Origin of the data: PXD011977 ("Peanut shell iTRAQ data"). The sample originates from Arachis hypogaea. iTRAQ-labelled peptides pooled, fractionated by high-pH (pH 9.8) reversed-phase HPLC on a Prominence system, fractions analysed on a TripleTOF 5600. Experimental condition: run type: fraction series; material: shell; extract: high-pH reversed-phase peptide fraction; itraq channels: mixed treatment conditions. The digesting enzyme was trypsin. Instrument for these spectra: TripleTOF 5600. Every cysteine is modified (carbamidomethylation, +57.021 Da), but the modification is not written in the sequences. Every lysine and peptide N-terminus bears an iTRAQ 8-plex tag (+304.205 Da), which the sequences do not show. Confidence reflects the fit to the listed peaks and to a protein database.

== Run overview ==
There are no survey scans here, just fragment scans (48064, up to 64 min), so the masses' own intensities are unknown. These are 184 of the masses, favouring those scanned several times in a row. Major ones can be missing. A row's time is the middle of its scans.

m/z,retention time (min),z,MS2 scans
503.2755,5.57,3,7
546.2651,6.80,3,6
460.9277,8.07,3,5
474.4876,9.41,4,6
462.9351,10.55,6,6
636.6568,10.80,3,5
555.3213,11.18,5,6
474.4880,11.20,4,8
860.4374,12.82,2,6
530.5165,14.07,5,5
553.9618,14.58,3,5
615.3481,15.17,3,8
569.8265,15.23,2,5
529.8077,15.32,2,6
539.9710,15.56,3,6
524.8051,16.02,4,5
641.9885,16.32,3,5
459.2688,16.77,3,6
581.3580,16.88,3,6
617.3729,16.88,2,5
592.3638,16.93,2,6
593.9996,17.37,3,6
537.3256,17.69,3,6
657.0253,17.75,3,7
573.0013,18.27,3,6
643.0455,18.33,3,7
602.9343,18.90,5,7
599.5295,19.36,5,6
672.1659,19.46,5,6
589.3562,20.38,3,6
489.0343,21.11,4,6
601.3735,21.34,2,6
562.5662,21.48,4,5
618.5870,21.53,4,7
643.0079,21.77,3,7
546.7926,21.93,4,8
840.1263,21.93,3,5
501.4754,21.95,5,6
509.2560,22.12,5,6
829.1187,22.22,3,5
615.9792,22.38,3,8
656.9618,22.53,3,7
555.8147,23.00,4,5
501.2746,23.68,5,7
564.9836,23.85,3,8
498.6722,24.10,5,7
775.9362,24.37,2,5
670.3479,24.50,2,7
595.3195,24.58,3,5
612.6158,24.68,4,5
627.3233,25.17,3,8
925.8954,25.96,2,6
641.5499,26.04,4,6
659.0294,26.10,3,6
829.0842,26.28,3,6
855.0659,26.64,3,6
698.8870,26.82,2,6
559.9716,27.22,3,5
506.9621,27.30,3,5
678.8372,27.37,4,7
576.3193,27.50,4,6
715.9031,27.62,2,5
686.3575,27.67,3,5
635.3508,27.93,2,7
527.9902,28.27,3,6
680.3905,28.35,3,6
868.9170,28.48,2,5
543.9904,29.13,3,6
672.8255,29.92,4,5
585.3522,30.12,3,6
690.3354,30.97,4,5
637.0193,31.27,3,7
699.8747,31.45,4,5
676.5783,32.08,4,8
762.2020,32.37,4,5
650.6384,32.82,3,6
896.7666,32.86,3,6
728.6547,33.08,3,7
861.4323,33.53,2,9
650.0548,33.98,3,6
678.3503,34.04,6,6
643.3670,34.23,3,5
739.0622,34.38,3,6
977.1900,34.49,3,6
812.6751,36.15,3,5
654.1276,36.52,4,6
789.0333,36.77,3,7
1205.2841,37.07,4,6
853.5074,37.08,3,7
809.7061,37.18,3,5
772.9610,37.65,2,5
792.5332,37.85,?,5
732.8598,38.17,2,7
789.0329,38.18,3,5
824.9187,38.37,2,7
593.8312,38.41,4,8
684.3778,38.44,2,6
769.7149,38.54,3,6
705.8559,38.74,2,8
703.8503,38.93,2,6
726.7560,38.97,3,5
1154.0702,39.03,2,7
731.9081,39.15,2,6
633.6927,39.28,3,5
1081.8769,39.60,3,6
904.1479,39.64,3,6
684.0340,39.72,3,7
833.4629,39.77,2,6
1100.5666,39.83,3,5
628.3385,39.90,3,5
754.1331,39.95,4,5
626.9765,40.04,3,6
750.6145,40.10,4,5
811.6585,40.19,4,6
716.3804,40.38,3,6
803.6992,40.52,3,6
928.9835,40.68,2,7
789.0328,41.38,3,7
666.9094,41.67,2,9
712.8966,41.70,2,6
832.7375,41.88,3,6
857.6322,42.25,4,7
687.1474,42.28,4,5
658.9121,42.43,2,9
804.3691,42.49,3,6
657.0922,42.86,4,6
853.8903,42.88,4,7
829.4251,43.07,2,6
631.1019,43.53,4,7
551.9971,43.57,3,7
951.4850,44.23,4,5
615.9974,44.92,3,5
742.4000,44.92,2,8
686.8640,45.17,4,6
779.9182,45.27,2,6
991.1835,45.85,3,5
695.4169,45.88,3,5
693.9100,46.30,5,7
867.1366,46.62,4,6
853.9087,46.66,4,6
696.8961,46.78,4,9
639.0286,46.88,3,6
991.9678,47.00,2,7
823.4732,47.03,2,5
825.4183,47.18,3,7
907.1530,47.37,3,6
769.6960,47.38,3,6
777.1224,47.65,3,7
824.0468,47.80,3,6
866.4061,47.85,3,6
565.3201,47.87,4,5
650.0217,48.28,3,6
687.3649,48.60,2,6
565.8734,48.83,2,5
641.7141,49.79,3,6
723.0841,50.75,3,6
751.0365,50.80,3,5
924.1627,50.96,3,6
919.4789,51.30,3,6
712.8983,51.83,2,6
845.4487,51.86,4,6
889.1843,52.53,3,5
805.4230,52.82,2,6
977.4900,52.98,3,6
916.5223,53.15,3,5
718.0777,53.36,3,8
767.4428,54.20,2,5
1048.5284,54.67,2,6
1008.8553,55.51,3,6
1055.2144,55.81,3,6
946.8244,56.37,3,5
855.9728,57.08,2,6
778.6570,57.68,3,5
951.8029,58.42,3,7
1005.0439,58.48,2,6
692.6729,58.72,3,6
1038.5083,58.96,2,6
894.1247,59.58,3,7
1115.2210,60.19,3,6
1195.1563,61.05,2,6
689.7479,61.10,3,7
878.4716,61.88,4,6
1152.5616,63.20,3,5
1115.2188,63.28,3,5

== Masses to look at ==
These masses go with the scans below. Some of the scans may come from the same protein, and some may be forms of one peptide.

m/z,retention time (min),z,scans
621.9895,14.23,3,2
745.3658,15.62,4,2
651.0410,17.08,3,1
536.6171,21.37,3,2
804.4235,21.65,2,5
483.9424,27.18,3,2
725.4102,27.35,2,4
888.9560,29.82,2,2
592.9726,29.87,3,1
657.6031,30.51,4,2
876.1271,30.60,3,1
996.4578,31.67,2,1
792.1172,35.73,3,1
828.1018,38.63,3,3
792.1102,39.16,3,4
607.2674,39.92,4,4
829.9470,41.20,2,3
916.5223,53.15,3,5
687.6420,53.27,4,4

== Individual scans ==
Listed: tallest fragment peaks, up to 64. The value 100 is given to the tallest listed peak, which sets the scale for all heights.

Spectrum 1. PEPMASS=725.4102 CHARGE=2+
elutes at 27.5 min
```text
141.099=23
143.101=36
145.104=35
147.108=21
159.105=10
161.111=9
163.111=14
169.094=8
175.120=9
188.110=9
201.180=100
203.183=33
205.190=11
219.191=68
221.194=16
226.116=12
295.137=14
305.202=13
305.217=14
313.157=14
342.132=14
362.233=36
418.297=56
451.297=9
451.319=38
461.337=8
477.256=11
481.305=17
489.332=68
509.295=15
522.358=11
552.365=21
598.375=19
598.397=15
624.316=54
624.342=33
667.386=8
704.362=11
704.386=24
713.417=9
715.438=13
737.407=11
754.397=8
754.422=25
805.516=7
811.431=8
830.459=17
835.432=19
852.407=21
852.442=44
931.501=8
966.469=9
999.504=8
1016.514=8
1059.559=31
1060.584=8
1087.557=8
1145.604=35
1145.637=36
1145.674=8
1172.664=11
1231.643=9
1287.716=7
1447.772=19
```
ID: GFDLDFK, 90%
Assignments: 362.233 b1; 451.319 y1; 481.305 a2; 509.295 b2; 598.397 y2; 713.417 y3; 737.407 b4; 852.442 b5; 999.504 b6

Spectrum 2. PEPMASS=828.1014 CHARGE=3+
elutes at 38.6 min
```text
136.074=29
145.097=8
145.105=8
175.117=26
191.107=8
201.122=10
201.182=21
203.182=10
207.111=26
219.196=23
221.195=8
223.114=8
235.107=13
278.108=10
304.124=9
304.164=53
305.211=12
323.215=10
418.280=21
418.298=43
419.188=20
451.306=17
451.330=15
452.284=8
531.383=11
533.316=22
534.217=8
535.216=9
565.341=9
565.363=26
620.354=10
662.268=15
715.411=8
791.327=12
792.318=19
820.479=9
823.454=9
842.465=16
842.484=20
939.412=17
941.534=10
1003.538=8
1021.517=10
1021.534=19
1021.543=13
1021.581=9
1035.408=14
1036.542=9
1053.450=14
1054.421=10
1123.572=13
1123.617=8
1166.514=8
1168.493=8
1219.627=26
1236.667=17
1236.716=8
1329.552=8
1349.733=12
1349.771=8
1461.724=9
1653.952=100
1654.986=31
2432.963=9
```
ID: LFYNVYDLEPTEENK, 99%
Assignments: 136.074 Y immonium; 305.211 cleaved tag; 418.298 b1; 565.363 b2; 823.454 y4; 842.465 b4; 941.534 b5; 1003.538 y6-H2O; 1021.543 y6; 1219.627 b7

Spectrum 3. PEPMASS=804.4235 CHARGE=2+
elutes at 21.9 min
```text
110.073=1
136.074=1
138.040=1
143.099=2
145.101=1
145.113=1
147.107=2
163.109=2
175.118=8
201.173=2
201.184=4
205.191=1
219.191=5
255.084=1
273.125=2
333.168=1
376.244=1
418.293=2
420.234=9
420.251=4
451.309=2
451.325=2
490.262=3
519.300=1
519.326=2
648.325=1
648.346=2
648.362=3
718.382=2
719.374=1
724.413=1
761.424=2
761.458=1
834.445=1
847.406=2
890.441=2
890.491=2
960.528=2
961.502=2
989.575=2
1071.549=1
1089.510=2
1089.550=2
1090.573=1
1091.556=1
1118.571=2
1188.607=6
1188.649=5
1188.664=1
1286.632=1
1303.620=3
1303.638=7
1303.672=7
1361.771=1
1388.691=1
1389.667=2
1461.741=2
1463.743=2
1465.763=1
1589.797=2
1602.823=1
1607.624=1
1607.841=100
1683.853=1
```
ID: DVEIEVETVDR, 99%
Assignments: 175.118 y1; 420.234 b1; 490.262 y4; 519.300 b2; 648.346 b3; 718.382 y6; 761.424 b4; 847.406 y7; 890.491 b5; 1071.549 y9-H2O; 1089.550 y9; 1118.571 b7; 1188.607 y10; 1607.841 prec

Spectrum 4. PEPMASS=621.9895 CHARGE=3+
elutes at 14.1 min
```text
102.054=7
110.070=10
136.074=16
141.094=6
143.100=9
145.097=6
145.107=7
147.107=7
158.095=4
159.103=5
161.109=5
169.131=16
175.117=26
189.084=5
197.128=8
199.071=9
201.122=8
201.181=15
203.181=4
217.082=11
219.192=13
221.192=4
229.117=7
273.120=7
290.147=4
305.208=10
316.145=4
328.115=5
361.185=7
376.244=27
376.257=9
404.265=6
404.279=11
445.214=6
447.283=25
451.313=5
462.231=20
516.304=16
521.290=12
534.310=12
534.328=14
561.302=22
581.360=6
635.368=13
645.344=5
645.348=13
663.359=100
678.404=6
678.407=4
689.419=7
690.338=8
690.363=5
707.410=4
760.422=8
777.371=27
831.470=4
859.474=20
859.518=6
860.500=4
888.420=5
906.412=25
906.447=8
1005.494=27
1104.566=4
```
ID: AASEPVVESEVTADR, 99%
Assignments: 102.054 E immonium; 158.095 y1-NH3; 169.131 int PV-CO; 175.117 y1; 197.128 int PV; 199.071 int SE-H2O; 201.122 int VT; 217.082 int SE; 229.117 int VE; 273.120 y2-NH3; 290.147 y2; 361.185 y3; 376.244 b1; 447.283 b2; 462.231 y4; 516.304 b3-H2O; 534.328 b3; 561.302 y5; 635.368 a4; 645.348 b4-H2O; 663.359 b4; 690.338 y6; 760.422 b5; 777.371 y7; 859.474 b6; 888.420 y8-H2O; 906.412 y8; 1005.494 y9; 1104.566 y10

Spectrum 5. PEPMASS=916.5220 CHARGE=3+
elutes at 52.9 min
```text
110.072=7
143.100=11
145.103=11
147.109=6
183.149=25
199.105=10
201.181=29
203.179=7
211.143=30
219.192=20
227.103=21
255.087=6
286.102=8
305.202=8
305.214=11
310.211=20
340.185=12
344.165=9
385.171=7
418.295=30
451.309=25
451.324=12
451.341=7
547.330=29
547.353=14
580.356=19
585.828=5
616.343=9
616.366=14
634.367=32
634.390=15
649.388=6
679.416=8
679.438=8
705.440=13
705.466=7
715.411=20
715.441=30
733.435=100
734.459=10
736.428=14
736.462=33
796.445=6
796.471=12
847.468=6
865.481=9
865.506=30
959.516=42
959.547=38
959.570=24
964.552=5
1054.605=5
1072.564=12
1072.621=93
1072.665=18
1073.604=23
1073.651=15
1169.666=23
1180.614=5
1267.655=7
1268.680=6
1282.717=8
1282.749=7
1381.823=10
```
ID: IESVPELPLVVSDTVEGVEK, 99%
Assignments: 183.149 int LP-CO; 199.105 int PE-CO; 211.143 int LP; 227.103 int PE; 310.211 int PLV; 340.185 int PEL; 418.295 b1; 451.324 y1; 547.330 b2; 580.356 y2; 616.366 b3-H2O; 634.367 b3; 649.388 int PELPLV; 679.438 y3; 705.440 a4; 715.441 b4-H2O; 733.435 b4; 736.462 y4; 847.468 y5-H2O; 865.481 y5; 959.547 b6; 964.552 y6; 1054.605 b7-H2O; 1072.621 b7; 1169.666 b8; 1180.614 y8; 1267.655 y9; 1282.749 b9; 1381.823 b10

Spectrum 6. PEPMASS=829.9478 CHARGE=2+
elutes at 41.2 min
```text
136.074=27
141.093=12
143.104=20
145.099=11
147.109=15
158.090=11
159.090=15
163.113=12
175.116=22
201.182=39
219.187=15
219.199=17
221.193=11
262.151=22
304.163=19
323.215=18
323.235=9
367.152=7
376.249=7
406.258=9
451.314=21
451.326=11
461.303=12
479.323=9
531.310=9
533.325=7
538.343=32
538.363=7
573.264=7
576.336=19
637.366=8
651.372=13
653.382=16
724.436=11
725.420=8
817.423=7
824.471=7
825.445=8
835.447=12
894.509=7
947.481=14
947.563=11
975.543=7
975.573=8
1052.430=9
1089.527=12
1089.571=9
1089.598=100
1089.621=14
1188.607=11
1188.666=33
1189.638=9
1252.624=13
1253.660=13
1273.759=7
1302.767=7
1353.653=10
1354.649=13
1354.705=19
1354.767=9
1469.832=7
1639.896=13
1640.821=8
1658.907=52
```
ID: TGTFLGSLWESR as its M+1 isotope, 75%
Assignments: 158.090 y1-NH3; 159.090 W immonium; 175.116 y1; 262.151 y2; 406.258 b1; 824.471 b5; 947.481 y8; 1252.624 y11

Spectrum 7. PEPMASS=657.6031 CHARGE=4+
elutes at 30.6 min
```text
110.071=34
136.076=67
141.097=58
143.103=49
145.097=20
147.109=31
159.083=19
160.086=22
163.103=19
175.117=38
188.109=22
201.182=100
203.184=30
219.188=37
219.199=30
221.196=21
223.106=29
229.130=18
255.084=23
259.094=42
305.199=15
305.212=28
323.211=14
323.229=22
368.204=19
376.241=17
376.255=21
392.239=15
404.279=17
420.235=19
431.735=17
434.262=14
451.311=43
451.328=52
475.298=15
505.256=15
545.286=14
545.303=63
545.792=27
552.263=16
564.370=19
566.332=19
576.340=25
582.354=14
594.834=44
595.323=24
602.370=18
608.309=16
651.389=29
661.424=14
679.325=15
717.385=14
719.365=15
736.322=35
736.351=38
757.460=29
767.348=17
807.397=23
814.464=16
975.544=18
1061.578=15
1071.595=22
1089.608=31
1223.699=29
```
ID: SDGDGVPAGSQQPGVNVAELVVAR as its M+1 isotope, 40%
Assignments: 175.117 y1; 229.130 y2-NH3; 305.212 cleaved tag; 392.239 b1; 679.325 b4; 736.351 b5; 757.460 y7; 1223.699 y12

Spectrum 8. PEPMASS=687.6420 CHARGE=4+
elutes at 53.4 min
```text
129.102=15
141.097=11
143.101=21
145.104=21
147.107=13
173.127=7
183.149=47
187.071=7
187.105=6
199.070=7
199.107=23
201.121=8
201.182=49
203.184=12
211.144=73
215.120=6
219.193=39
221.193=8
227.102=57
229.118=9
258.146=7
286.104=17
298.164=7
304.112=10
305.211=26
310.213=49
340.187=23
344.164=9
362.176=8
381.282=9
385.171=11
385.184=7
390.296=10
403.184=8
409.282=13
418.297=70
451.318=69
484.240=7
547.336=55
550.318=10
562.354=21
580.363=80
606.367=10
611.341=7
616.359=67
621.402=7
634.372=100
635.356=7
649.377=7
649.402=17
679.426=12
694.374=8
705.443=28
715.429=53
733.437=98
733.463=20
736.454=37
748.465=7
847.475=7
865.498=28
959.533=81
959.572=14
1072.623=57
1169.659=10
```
The same neutral mass as scan 5, at another charge. Shared peaks include scan 5's b6, b7, b8, y1, y2, y3, y4 and y5.
ID: IESVPELPLVVSDTVEGVEK, 99%
Assignments: 173.127 int TV-CO; 183.149 int LP-CO; 187.071 int EG; 199.107 int PE-CO; 201.121 int TV; 211.144 int LP; 227.102 int PE; 229.118 int VE; 286.104 int SDT-H2O; 304.112 int SDT; 305.211 cleaved tag; 310.213 int PLV; 340.187 int PEL; 390.296 a1; 403.184 int VSDT; 409.282 int PLVV; 418.297 b1; 451.318 y1; 547.336 b2; 562.354 y2-H2O; 580.363 y2; 606.367 a3; 611.341 int PLVVSD; 616.359 b3-H2O; 634.372 b3; 679.426 y3; 705.443 a4; 715.429 b4-H2O; 733.437 b4; 736.454 y4; 847.475 y5-H2O; 865.498 y5; 959.533 b6; 1072.623 b7; 1169.659 b8

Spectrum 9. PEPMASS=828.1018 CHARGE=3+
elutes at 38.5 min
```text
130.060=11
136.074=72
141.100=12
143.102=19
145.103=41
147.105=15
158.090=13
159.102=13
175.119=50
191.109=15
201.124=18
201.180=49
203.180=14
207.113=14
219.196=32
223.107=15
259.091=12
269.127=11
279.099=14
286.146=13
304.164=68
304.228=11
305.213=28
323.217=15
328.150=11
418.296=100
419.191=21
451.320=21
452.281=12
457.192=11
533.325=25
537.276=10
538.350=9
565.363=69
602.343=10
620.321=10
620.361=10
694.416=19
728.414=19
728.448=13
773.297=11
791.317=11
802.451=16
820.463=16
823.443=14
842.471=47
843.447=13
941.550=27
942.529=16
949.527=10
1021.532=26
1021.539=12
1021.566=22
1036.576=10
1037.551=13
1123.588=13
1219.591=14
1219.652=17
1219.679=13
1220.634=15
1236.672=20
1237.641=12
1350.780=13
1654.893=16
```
The same precursor as scan 2 and at about the same time. Recurring here: that scan's b1, b2, b4, b5, b7, y4 and y6.
ID: LFYNVYDLEPTEENK, 99%
Assignments: 136.074 Y immonium; 305.213 cleaved tag; 328.150 int EPT; 418.296 b1; 451.320 y1; 457.192 int EPTE; 565.363 b2; 694.416 y3; 823.443 y4; 842.471 b4; 941.550 b5; 1021.539 y6; 1219.652 b7

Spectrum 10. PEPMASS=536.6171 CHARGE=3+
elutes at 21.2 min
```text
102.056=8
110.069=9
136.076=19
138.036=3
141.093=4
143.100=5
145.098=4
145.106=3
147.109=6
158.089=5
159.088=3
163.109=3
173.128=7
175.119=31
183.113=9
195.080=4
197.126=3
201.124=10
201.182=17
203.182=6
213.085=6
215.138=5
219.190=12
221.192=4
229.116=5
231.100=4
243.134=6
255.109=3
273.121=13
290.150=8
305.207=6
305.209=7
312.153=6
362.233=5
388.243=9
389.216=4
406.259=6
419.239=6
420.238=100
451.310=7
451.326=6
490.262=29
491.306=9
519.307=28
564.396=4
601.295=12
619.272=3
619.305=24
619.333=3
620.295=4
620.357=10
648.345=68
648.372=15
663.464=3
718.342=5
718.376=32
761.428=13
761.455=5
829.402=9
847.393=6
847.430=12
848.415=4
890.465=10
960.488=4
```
Same neutral mass as scan 3, in a different charge state. Shared peaks include scan 3's b1, b2, b3, b4, y1, y4 and y6.
ID: DVEIEVETVDR, 99%
Assignments: 102.056 E immonium; 158.089 y1-NH3; 173.128 int TV-CO; 175.119 y1; 183.113 int TV-H2O; 201.124 int TV; 213.085 int ET-H2O; 215.138 int EI-CO; 231.100 int ET; 243.134 int EI; 273.121 y2-NH3; 290.150 y2; 389.216 y3; 420.238 b1; 490.262 y4; 491.306 a2; 519.307 b2; 601.295 y5-H2O; 619.305 y5; 620.357 a3; 648.345 b3; 718.376 y6; 761.428 b4; 829.402 y7-H2O; 847.430 y7; 890.465 b5; 960.488 y8

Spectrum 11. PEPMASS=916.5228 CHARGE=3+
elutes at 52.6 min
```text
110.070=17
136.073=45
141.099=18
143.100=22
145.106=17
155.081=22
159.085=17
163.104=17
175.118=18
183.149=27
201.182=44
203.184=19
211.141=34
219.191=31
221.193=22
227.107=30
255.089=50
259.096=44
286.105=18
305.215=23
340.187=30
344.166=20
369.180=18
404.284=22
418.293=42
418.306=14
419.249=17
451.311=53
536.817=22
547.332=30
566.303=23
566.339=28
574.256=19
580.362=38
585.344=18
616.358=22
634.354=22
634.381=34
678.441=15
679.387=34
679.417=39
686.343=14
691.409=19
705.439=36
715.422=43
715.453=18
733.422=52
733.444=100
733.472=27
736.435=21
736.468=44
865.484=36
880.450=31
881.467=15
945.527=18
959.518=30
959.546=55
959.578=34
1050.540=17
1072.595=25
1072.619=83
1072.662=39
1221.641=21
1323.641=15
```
The same precursor as scan 5 and at about the same time. The peaks in common include that scan's b1, b2, b3, b4, b6, b7, y2 and y5.
ID: IESVPELPLVVSDTVEGVEK, 99%
Assignments: 340.187 int PEL; 418.293 b1; 451.311 y1; 547.332 b2; 580.362 y2; 616.358 b3-H2O; 634.381 b3; 679.417 y3; 705.439 a4; 715.422 b4-H2O; 733.444 b4; 865.484 y5; 959.546 b6; 1072.619 b7

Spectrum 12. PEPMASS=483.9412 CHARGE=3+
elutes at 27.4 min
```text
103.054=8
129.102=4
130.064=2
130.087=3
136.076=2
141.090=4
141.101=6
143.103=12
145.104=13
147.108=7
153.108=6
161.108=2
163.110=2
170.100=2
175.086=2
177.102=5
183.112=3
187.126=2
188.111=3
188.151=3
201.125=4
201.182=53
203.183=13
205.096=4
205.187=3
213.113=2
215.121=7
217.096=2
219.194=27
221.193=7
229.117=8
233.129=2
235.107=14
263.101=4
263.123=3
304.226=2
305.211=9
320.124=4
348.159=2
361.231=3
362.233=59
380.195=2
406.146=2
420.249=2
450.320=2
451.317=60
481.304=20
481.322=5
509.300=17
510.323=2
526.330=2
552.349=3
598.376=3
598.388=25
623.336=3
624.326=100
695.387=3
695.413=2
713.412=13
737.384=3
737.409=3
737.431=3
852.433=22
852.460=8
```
The same neutral mass as scan 1, in a different charge state and at about the same time. Shared peaks include that scan's b1, b2, b4, b5, y1, y2 and y3.
ID: GFDLDFK, 99%
Assignments: 201.125 int DL-CO; 229.117 int DL; 235.107 int FD-CO; 263.101 int FD; 305.211 cleaved tag; 362.233 b1; 451.317 y1; 481.304 a2; 509.300 b2; 598.388 y2; 624.326 b3; 713.412 y3; 737.409 b4; 852.433 b5

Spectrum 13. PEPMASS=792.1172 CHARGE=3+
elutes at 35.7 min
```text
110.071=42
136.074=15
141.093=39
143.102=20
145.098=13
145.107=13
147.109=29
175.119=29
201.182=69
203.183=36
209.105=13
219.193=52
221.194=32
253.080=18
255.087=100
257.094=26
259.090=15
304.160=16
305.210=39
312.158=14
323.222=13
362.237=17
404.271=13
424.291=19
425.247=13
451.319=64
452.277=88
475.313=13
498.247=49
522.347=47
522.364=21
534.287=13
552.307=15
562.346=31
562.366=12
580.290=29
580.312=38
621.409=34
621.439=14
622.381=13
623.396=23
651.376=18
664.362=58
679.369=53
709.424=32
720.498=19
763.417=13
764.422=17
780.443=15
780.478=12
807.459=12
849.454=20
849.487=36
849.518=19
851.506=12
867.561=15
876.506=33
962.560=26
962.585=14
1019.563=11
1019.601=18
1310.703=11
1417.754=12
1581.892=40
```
ID: SGMVLGLGTGSTAAFVVAK, 99%
Assignments: 451.319 y1; 522.347 y2; 552.307 a3; 580.312 b3; 679.369 b4; 720.498 y4; 849.487 b6; 867.561 y5; 962.560 b7; 1019.601 b8

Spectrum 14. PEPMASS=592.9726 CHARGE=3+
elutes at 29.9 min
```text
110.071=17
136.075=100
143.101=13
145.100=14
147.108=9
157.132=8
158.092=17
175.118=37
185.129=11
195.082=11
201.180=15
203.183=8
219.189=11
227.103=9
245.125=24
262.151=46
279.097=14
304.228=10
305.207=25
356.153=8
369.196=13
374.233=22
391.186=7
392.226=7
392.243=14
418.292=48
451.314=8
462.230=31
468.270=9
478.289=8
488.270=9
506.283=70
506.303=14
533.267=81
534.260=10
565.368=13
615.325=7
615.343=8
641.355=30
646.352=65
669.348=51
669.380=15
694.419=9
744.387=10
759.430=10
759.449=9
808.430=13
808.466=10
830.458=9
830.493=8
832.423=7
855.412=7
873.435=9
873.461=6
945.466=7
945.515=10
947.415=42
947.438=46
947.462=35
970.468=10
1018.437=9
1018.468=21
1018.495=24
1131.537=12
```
ID: SNYYDALLAAESR, 99%
Assignments: 136.075 Y immonium; 157.132 int AL-CO; 158.092 y1-NH3; 175.118 y1; 185.129 int AL; 245.125 y2-NH3; 262.151 y2; 279.097 int YD; 391.186 y3; 392.243 b1; 462.230 y4; 478.289 a2; 488.270 b2-H2O; 506.283 b2; 533.267 y5; 641.355 a3; 646.352 y6; 669.348 b3; 759.430 y7; 830.458 y8; 832.423 b4; 945.515 y9; 947.438 b5; 1018.468 b6

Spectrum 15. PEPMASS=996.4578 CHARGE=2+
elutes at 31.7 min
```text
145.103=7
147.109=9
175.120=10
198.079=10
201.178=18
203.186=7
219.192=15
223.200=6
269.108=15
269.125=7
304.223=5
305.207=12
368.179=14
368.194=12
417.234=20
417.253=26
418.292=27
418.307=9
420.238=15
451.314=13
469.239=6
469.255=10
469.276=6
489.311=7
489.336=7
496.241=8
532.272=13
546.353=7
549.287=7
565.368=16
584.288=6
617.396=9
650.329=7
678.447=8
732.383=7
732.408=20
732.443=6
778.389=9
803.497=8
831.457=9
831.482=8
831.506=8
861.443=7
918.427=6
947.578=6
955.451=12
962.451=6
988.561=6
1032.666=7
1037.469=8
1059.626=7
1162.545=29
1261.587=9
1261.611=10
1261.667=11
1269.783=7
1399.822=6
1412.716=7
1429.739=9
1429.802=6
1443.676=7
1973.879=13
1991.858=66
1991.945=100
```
ID: DETQGSDIEEDFFR, 90%
Assignments: 175.120 y1; 420.238 b1; 469.255 y3; 549.287 b2; 584.288 y4; 650.329 b3; 778.389 b4; 955.451 y7; 1037.469 b7; 1261.587 b9-H2O

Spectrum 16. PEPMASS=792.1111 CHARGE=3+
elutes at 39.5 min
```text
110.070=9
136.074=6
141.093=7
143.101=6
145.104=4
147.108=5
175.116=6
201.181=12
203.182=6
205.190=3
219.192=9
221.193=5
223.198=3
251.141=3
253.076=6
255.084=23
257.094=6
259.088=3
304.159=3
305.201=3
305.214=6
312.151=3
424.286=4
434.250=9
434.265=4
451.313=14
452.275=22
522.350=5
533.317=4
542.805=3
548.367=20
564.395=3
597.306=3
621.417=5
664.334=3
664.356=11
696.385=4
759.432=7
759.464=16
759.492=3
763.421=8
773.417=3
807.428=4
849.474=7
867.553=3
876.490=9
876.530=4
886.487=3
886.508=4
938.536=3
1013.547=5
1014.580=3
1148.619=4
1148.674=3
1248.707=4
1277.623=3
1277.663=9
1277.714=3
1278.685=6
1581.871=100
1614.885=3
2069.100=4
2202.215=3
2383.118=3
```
Same precursor as scan 13, but 4 min later. Shared peaks include scan 13's b6, y1, y2 and y5.
ID: SGMVLGLGTGSTAAFVVAK, 90%
Assignments: 451.313 y1; 522.350 y2; 621.417 y3; 849.474 b6; 867.553 y5

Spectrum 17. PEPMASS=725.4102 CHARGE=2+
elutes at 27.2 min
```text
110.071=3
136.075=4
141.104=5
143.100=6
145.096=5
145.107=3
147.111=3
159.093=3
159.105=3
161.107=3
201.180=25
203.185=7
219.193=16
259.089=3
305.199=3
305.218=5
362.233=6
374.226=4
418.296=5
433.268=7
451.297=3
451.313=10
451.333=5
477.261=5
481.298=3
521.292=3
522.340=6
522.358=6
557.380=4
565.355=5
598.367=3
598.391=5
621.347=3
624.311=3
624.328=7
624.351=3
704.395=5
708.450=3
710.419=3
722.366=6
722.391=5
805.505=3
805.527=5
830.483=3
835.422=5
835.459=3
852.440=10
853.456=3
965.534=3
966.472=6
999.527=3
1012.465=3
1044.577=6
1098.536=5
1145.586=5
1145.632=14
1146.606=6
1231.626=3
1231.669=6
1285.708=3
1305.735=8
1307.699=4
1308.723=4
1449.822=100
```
The same precursor as scan 1 and at about the same time. The peaks in common include scan 1's b1, b5, y1 and y2.
ID: GFDLDFK, 80%
Assignments: 362.233 b1; 451.313 y1; 481.298 a2; 598.391 y2; 624.328 b3; 852.440 b5; 999.527 b6; 1449.822 prec

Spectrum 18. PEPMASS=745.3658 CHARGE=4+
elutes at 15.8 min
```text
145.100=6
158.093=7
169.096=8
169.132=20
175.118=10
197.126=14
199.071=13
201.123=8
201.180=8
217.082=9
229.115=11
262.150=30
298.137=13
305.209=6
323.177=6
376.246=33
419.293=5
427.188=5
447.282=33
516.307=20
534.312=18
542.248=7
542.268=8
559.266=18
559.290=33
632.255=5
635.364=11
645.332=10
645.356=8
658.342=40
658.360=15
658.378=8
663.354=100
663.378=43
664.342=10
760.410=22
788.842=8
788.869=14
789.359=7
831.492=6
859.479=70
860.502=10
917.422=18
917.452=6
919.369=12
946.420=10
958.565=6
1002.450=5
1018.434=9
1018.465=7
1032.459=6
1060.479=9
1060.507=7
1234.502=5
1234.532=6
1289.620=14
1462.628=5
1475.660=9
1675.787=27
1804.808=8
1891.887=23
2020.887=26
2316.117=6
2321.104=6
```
Against scan 4, this peptide measures about 1114.49 Da heavier. Shared peaks include that scan's b1, b2, b4, b5, b6 and y1. Moved by the same mass: that scan's y3 to 1475.660 (y14 here), y5 to 1675.787 (y16 here), y6 to 1804.808 (y17 here), y7 to 1891.887 (y18 here), y8 to 2020.887 (y19 here).
ID: AASEPVVESEVTADRTDSGDVPAESR, 99%
Assignments: 158.093 y1-NH3; 169.096 int PA; 169.132 int PV-CO; 175.118 y1; 197.126 int PV; 199.071 int SE-H2O; 201.123 int VT; 217.082 int SE; 229.115 int VE; 262.150 y2; 298.137 int PAE; 305.209 cleaved tag; 376.246 b1; 419.293 a2; 447.282 b2; 516.307 b3-H2O; 534.312 b3; 542.248 y5-NH3; 559.266 y16 3+; 559.290 y5; 635.364 a4; 645.356 b4-H2O; 658.360 y6; 663.354 b4; 760.410 b5; 788.869 y15 2+; 859.479 b6; 917.422 y9; 946.420 y18 2+; 958.565 b7; 1002.450 y19-NH3 2+; 1032.459 y10; 1060.479 y20 2+; 1289.620 y12; 1475.660 y14; 1675.787 y16; 1804.808 y17; 1891.887 y18; 2020.887 y19; 2316.117 y22; 2321.104 b20

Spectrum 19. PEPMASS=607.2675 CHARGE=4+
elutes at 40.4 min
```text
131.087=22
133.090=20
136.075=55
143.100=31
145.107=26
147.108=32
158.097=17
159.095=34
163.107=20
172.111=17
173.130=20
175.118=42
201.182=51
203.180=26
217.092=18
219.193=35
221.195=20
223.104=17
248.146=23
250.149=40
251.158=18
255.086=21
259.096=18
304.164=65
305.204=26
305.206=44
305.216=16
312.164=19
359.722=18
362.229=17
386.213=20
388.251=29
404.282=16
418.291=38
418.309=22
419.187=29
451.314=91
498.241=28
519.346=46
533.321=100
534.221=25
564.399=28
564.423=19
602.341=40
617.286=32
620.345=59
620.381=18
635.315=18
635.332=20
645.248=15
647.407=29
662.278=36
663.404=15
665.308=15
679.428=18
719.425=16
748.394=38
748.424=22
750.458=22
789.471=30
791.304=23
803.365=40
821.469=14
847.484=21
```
ID: ASSLYSSYN(deam)EIDEQDN(deam)ER, 50%; else ASSLYSSYNEIDEQDN(deam)ER as its M+1 isotope, 10%
A deamidated peptide is hard to tell from a heavier isotope of the unmodified one.
Assignments (best match): 136.075 Y immonium; 175.118 y1; 259.096 y4-NH3 2+; 304.164 y2; 305.216 cleaved tag; 419.187 y3; 534.221 y4; 645.248 y5-NH3; 662.278 y5; 663.404 b4; 791.304 y6

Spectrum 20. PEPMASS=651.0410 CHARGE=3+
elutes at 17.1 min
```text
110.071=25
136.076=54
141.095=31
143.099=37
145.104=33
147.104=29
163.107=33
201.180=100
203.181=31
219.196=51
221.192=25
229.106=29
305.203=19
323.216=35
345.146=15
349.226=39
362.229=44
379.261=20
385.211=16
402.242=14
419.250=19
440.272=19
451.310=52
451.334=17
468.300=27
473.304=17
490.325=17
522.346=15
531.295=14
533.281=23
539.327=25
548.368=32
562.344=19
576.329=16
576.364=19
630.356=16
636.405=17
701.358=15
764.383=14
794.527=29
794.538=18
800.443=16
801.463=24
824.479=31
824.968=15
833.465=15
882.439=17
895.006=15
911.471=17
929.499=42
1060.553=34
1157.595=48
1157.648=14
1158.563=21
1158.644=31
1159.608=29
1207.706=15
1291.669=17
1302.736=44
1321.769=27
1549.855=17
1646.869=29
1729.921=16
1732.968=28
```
ID: GKPMEGIVEQVR, 99%
Assignments: 362.229 b1; 402.242 y3; 531.295 y4; 576.329 b5 2+; 630.356 y5; 794.538 b2; 929.499 y8; 1060.553 y9; 1157.595 y10; 1321.769 b7

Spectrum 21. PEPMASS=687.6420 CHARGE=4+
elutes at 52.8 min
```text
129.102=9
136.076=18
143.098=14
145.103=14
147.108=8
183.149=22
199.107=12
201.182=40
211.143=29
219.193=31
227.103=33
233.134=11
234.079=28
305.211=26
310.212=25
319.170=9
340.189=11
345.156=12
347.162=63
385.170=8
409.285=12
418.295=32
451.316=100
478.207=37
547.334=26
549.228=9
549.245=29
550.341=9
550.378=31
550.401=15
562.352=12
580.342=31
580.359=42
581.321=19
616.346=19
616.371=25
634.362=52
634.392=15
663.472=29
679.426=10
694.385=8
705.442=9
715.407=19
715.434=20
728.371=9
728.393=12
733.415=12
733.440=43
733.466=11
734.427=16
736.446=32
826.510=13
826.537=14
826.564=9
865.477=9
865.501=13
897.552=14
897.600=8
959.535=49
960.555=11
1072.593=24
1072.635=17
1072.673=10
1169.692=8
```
The same precursor as scan 8. The peaks in common include that scan's b4, b6, b7, y1, y2, y3, y4 and y5.
ID: IESVPELPLVVSDTVEGVEK, 99%
Assignments: 305.211 cleaved tag; 310.212 int PLV; 418.295 b1; 451.316 y1; 547.334 b2; 562.352 y2-H2O; 580.359 y2; 616.371 b3-H2O; 634.362 b3; 679.426 y3; 705.442 a4; 715.434 b4-H2O; 733.415 y11 2+; 733.440 b4; 736.446 y4; 865.501 y5; 959.535 b6; 1072.635 b7; 1169.692 b8

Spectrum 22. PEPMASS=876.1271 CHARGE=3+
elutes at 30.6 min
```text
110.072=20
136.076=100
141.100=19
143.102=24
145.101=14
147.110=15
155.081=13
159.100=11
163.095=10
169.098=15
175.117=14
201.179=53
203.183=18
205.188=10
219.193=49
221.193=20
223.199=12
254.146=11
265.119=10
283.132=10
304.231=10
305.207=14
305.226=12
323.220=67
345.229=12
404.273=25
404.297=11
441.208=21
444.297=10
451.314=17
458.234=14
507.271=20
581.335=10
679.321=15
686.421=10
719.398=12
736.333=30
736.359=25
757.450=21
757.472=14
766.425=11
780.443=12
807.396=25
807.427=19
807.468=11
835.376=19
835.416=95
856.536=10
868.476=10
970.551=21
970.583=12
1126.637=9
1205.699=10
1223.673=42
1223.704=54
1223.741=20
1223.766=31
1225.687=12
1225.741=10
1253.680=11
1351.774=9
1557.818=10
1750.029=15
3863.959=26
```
ID: SDGDGVPAGSQQPGVNVAELVVAR, 99%
Assignments: 175.117 y1; 345.229 y3; 441.208 int SQQP; 444.297 y4; 507.271 b2; 679.321 b4; 686.421 y6; 736.333 b5; 757.450 y7; 835.416 b6; 856.536 y8; 970.583 y9; 1126.637 y11; 1205.699 y12-H2O; 1223.704 y12; 1351.774 y13

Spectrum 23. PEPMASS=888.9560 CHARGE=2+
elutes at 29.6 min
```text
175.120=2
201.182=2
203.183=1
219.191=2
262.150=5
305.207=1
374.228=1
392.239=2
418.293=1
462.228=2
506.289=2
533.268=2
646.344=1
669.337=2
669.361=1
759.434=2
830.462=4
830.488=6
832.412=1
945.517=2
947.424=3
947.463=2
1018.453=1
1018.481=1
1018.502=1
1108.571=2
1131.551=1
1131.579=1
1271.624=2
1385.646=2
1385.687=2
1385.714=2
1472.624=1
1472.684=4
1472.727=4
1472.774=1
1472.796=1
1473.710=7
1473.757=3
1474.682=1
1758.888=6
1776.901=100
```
The same neutral mass as scan 14, at another charge and at about the same time. Recurring here: that scan's y1, y2, y4, y5, y6, y7, y8 and y9.
ID: SNYYDALLAAESR, 99%
Assignments: 175.120 y1; 262.150 y2; 392.239 b1; 462.228 y4; 506.289 b2; 533.268 y5; 646.344 y6; 669.361 b3; 759.434 y7; 830.462 y8; 832.412 b4; 945.517 y9; 947.424 b5; 1018.481 b6; 1108.571 y10; 1131.551 b7; 1271.624 y11; 1385.687 y12; 1776.901 prec

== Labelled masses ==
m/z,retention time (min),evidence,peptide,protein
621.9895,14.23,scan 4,AASEPVVESEVTADR,Ribonuclease (A0A445DT66)
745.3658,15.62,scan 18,AASEPVVESEVTADRTDSGDVPAESR,Ribonuclease (A0A445DT66)
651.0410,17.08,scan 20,GKPMEGIVEQVR,Ribonuclease (A0A445DT66)
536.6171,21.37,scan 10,DVEIEVETVDR,Ribonuclease (A0A445DT66)
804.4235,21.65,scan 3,DVEIEVETVDR,Ribonuclease (A0A445DT66)
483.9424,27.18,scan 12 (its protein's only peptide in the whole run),GFDLDFK,Dolichyl-diphosphooligosaccharide--protein glycosyltransferase 48 kDa subunit (A0A445A8R7) (rests on one peptide)
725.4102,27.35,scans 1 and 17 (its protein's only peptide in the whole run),GFDLDFK,Dolichyl-diphosphooligosaccharide--protein glycosyltransferase 48 kDa subunit (A0A445A8R7) (rests on one peptide)
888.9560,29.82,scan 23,SNYYDALLAAESR,Ribonuclease (A0A445DT66)
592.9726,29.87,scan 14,SNYYDALLAAESR,Ribonuclease (A0A445DT66)
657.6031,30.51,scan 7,SDGDGVPAGSQQPGVNVAELVVAR as its M+1 isotope (only a guess),"Ribonuclease (A0A445DT66), if the peptide is right"
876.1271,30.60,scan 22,SDGDGVPAGSQQPGVNVAELVVAR,Ribonuclease (A0A445DT66)
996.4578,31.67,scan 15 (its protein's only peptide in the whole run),DETQGSDIEEDFFR,CG-1 domain-containing protein (A0A444WPP0) (rests on one peptide)
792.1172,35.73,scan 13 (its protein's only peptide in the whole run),SGMVLGLGTGSTAAFVVAK,ribose-5-phosphate isomerase (A0A445CNX2) (rests on one peptide)
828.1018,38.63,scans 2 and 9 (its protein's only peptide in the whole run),LFYNVYDLEPTEENK,Uncharacterized protein (A0A445B6X0) (rests on one peptide)
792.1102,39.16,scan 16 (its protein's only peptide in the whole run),SGMVLGLGTGSTAAFVVAK,ribose-5-phosphate isomerase (A0A445CNX2) (rests on one peptide)
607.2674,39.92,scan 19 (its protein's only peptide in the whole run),ASSLYSSYN(deam)EIDEQDN(deam)ER (only a guess),"NADP-dependent malic enzyme (A0A6B9V7T5), if the peptide is right (rests on one peptide)"
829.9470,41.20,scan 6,TGTFLGSLWESR as its M+1 isotope (uncertain),"Ribonuclease (A0A445DT66), if the peptide is right"
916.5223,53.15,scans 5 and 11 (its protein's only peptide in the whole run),IESVPELPLVVSDTVEGVEK,60S ribosomal protein L4/L1 (A0A075BIU4) (rests on one peptide)
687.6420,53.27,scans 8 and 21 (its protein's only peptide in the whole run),IESVPELPLVVSDTVEGVEK,60S ribosomal protein L4/L1 (A0A075BIU4) (rests on one peptide)

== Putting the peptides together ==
- Scans 3, 4, 10, 14, 18, 20, 22 and 23: 6 peptides of Ribonuclease (Ahy_A03g012327, A0A445DT66). These scans cover residues 182-193, 225-250, 490-513, 528-540 and 639-649 of its 983 residues. Scans 6 and 7 may belong here too.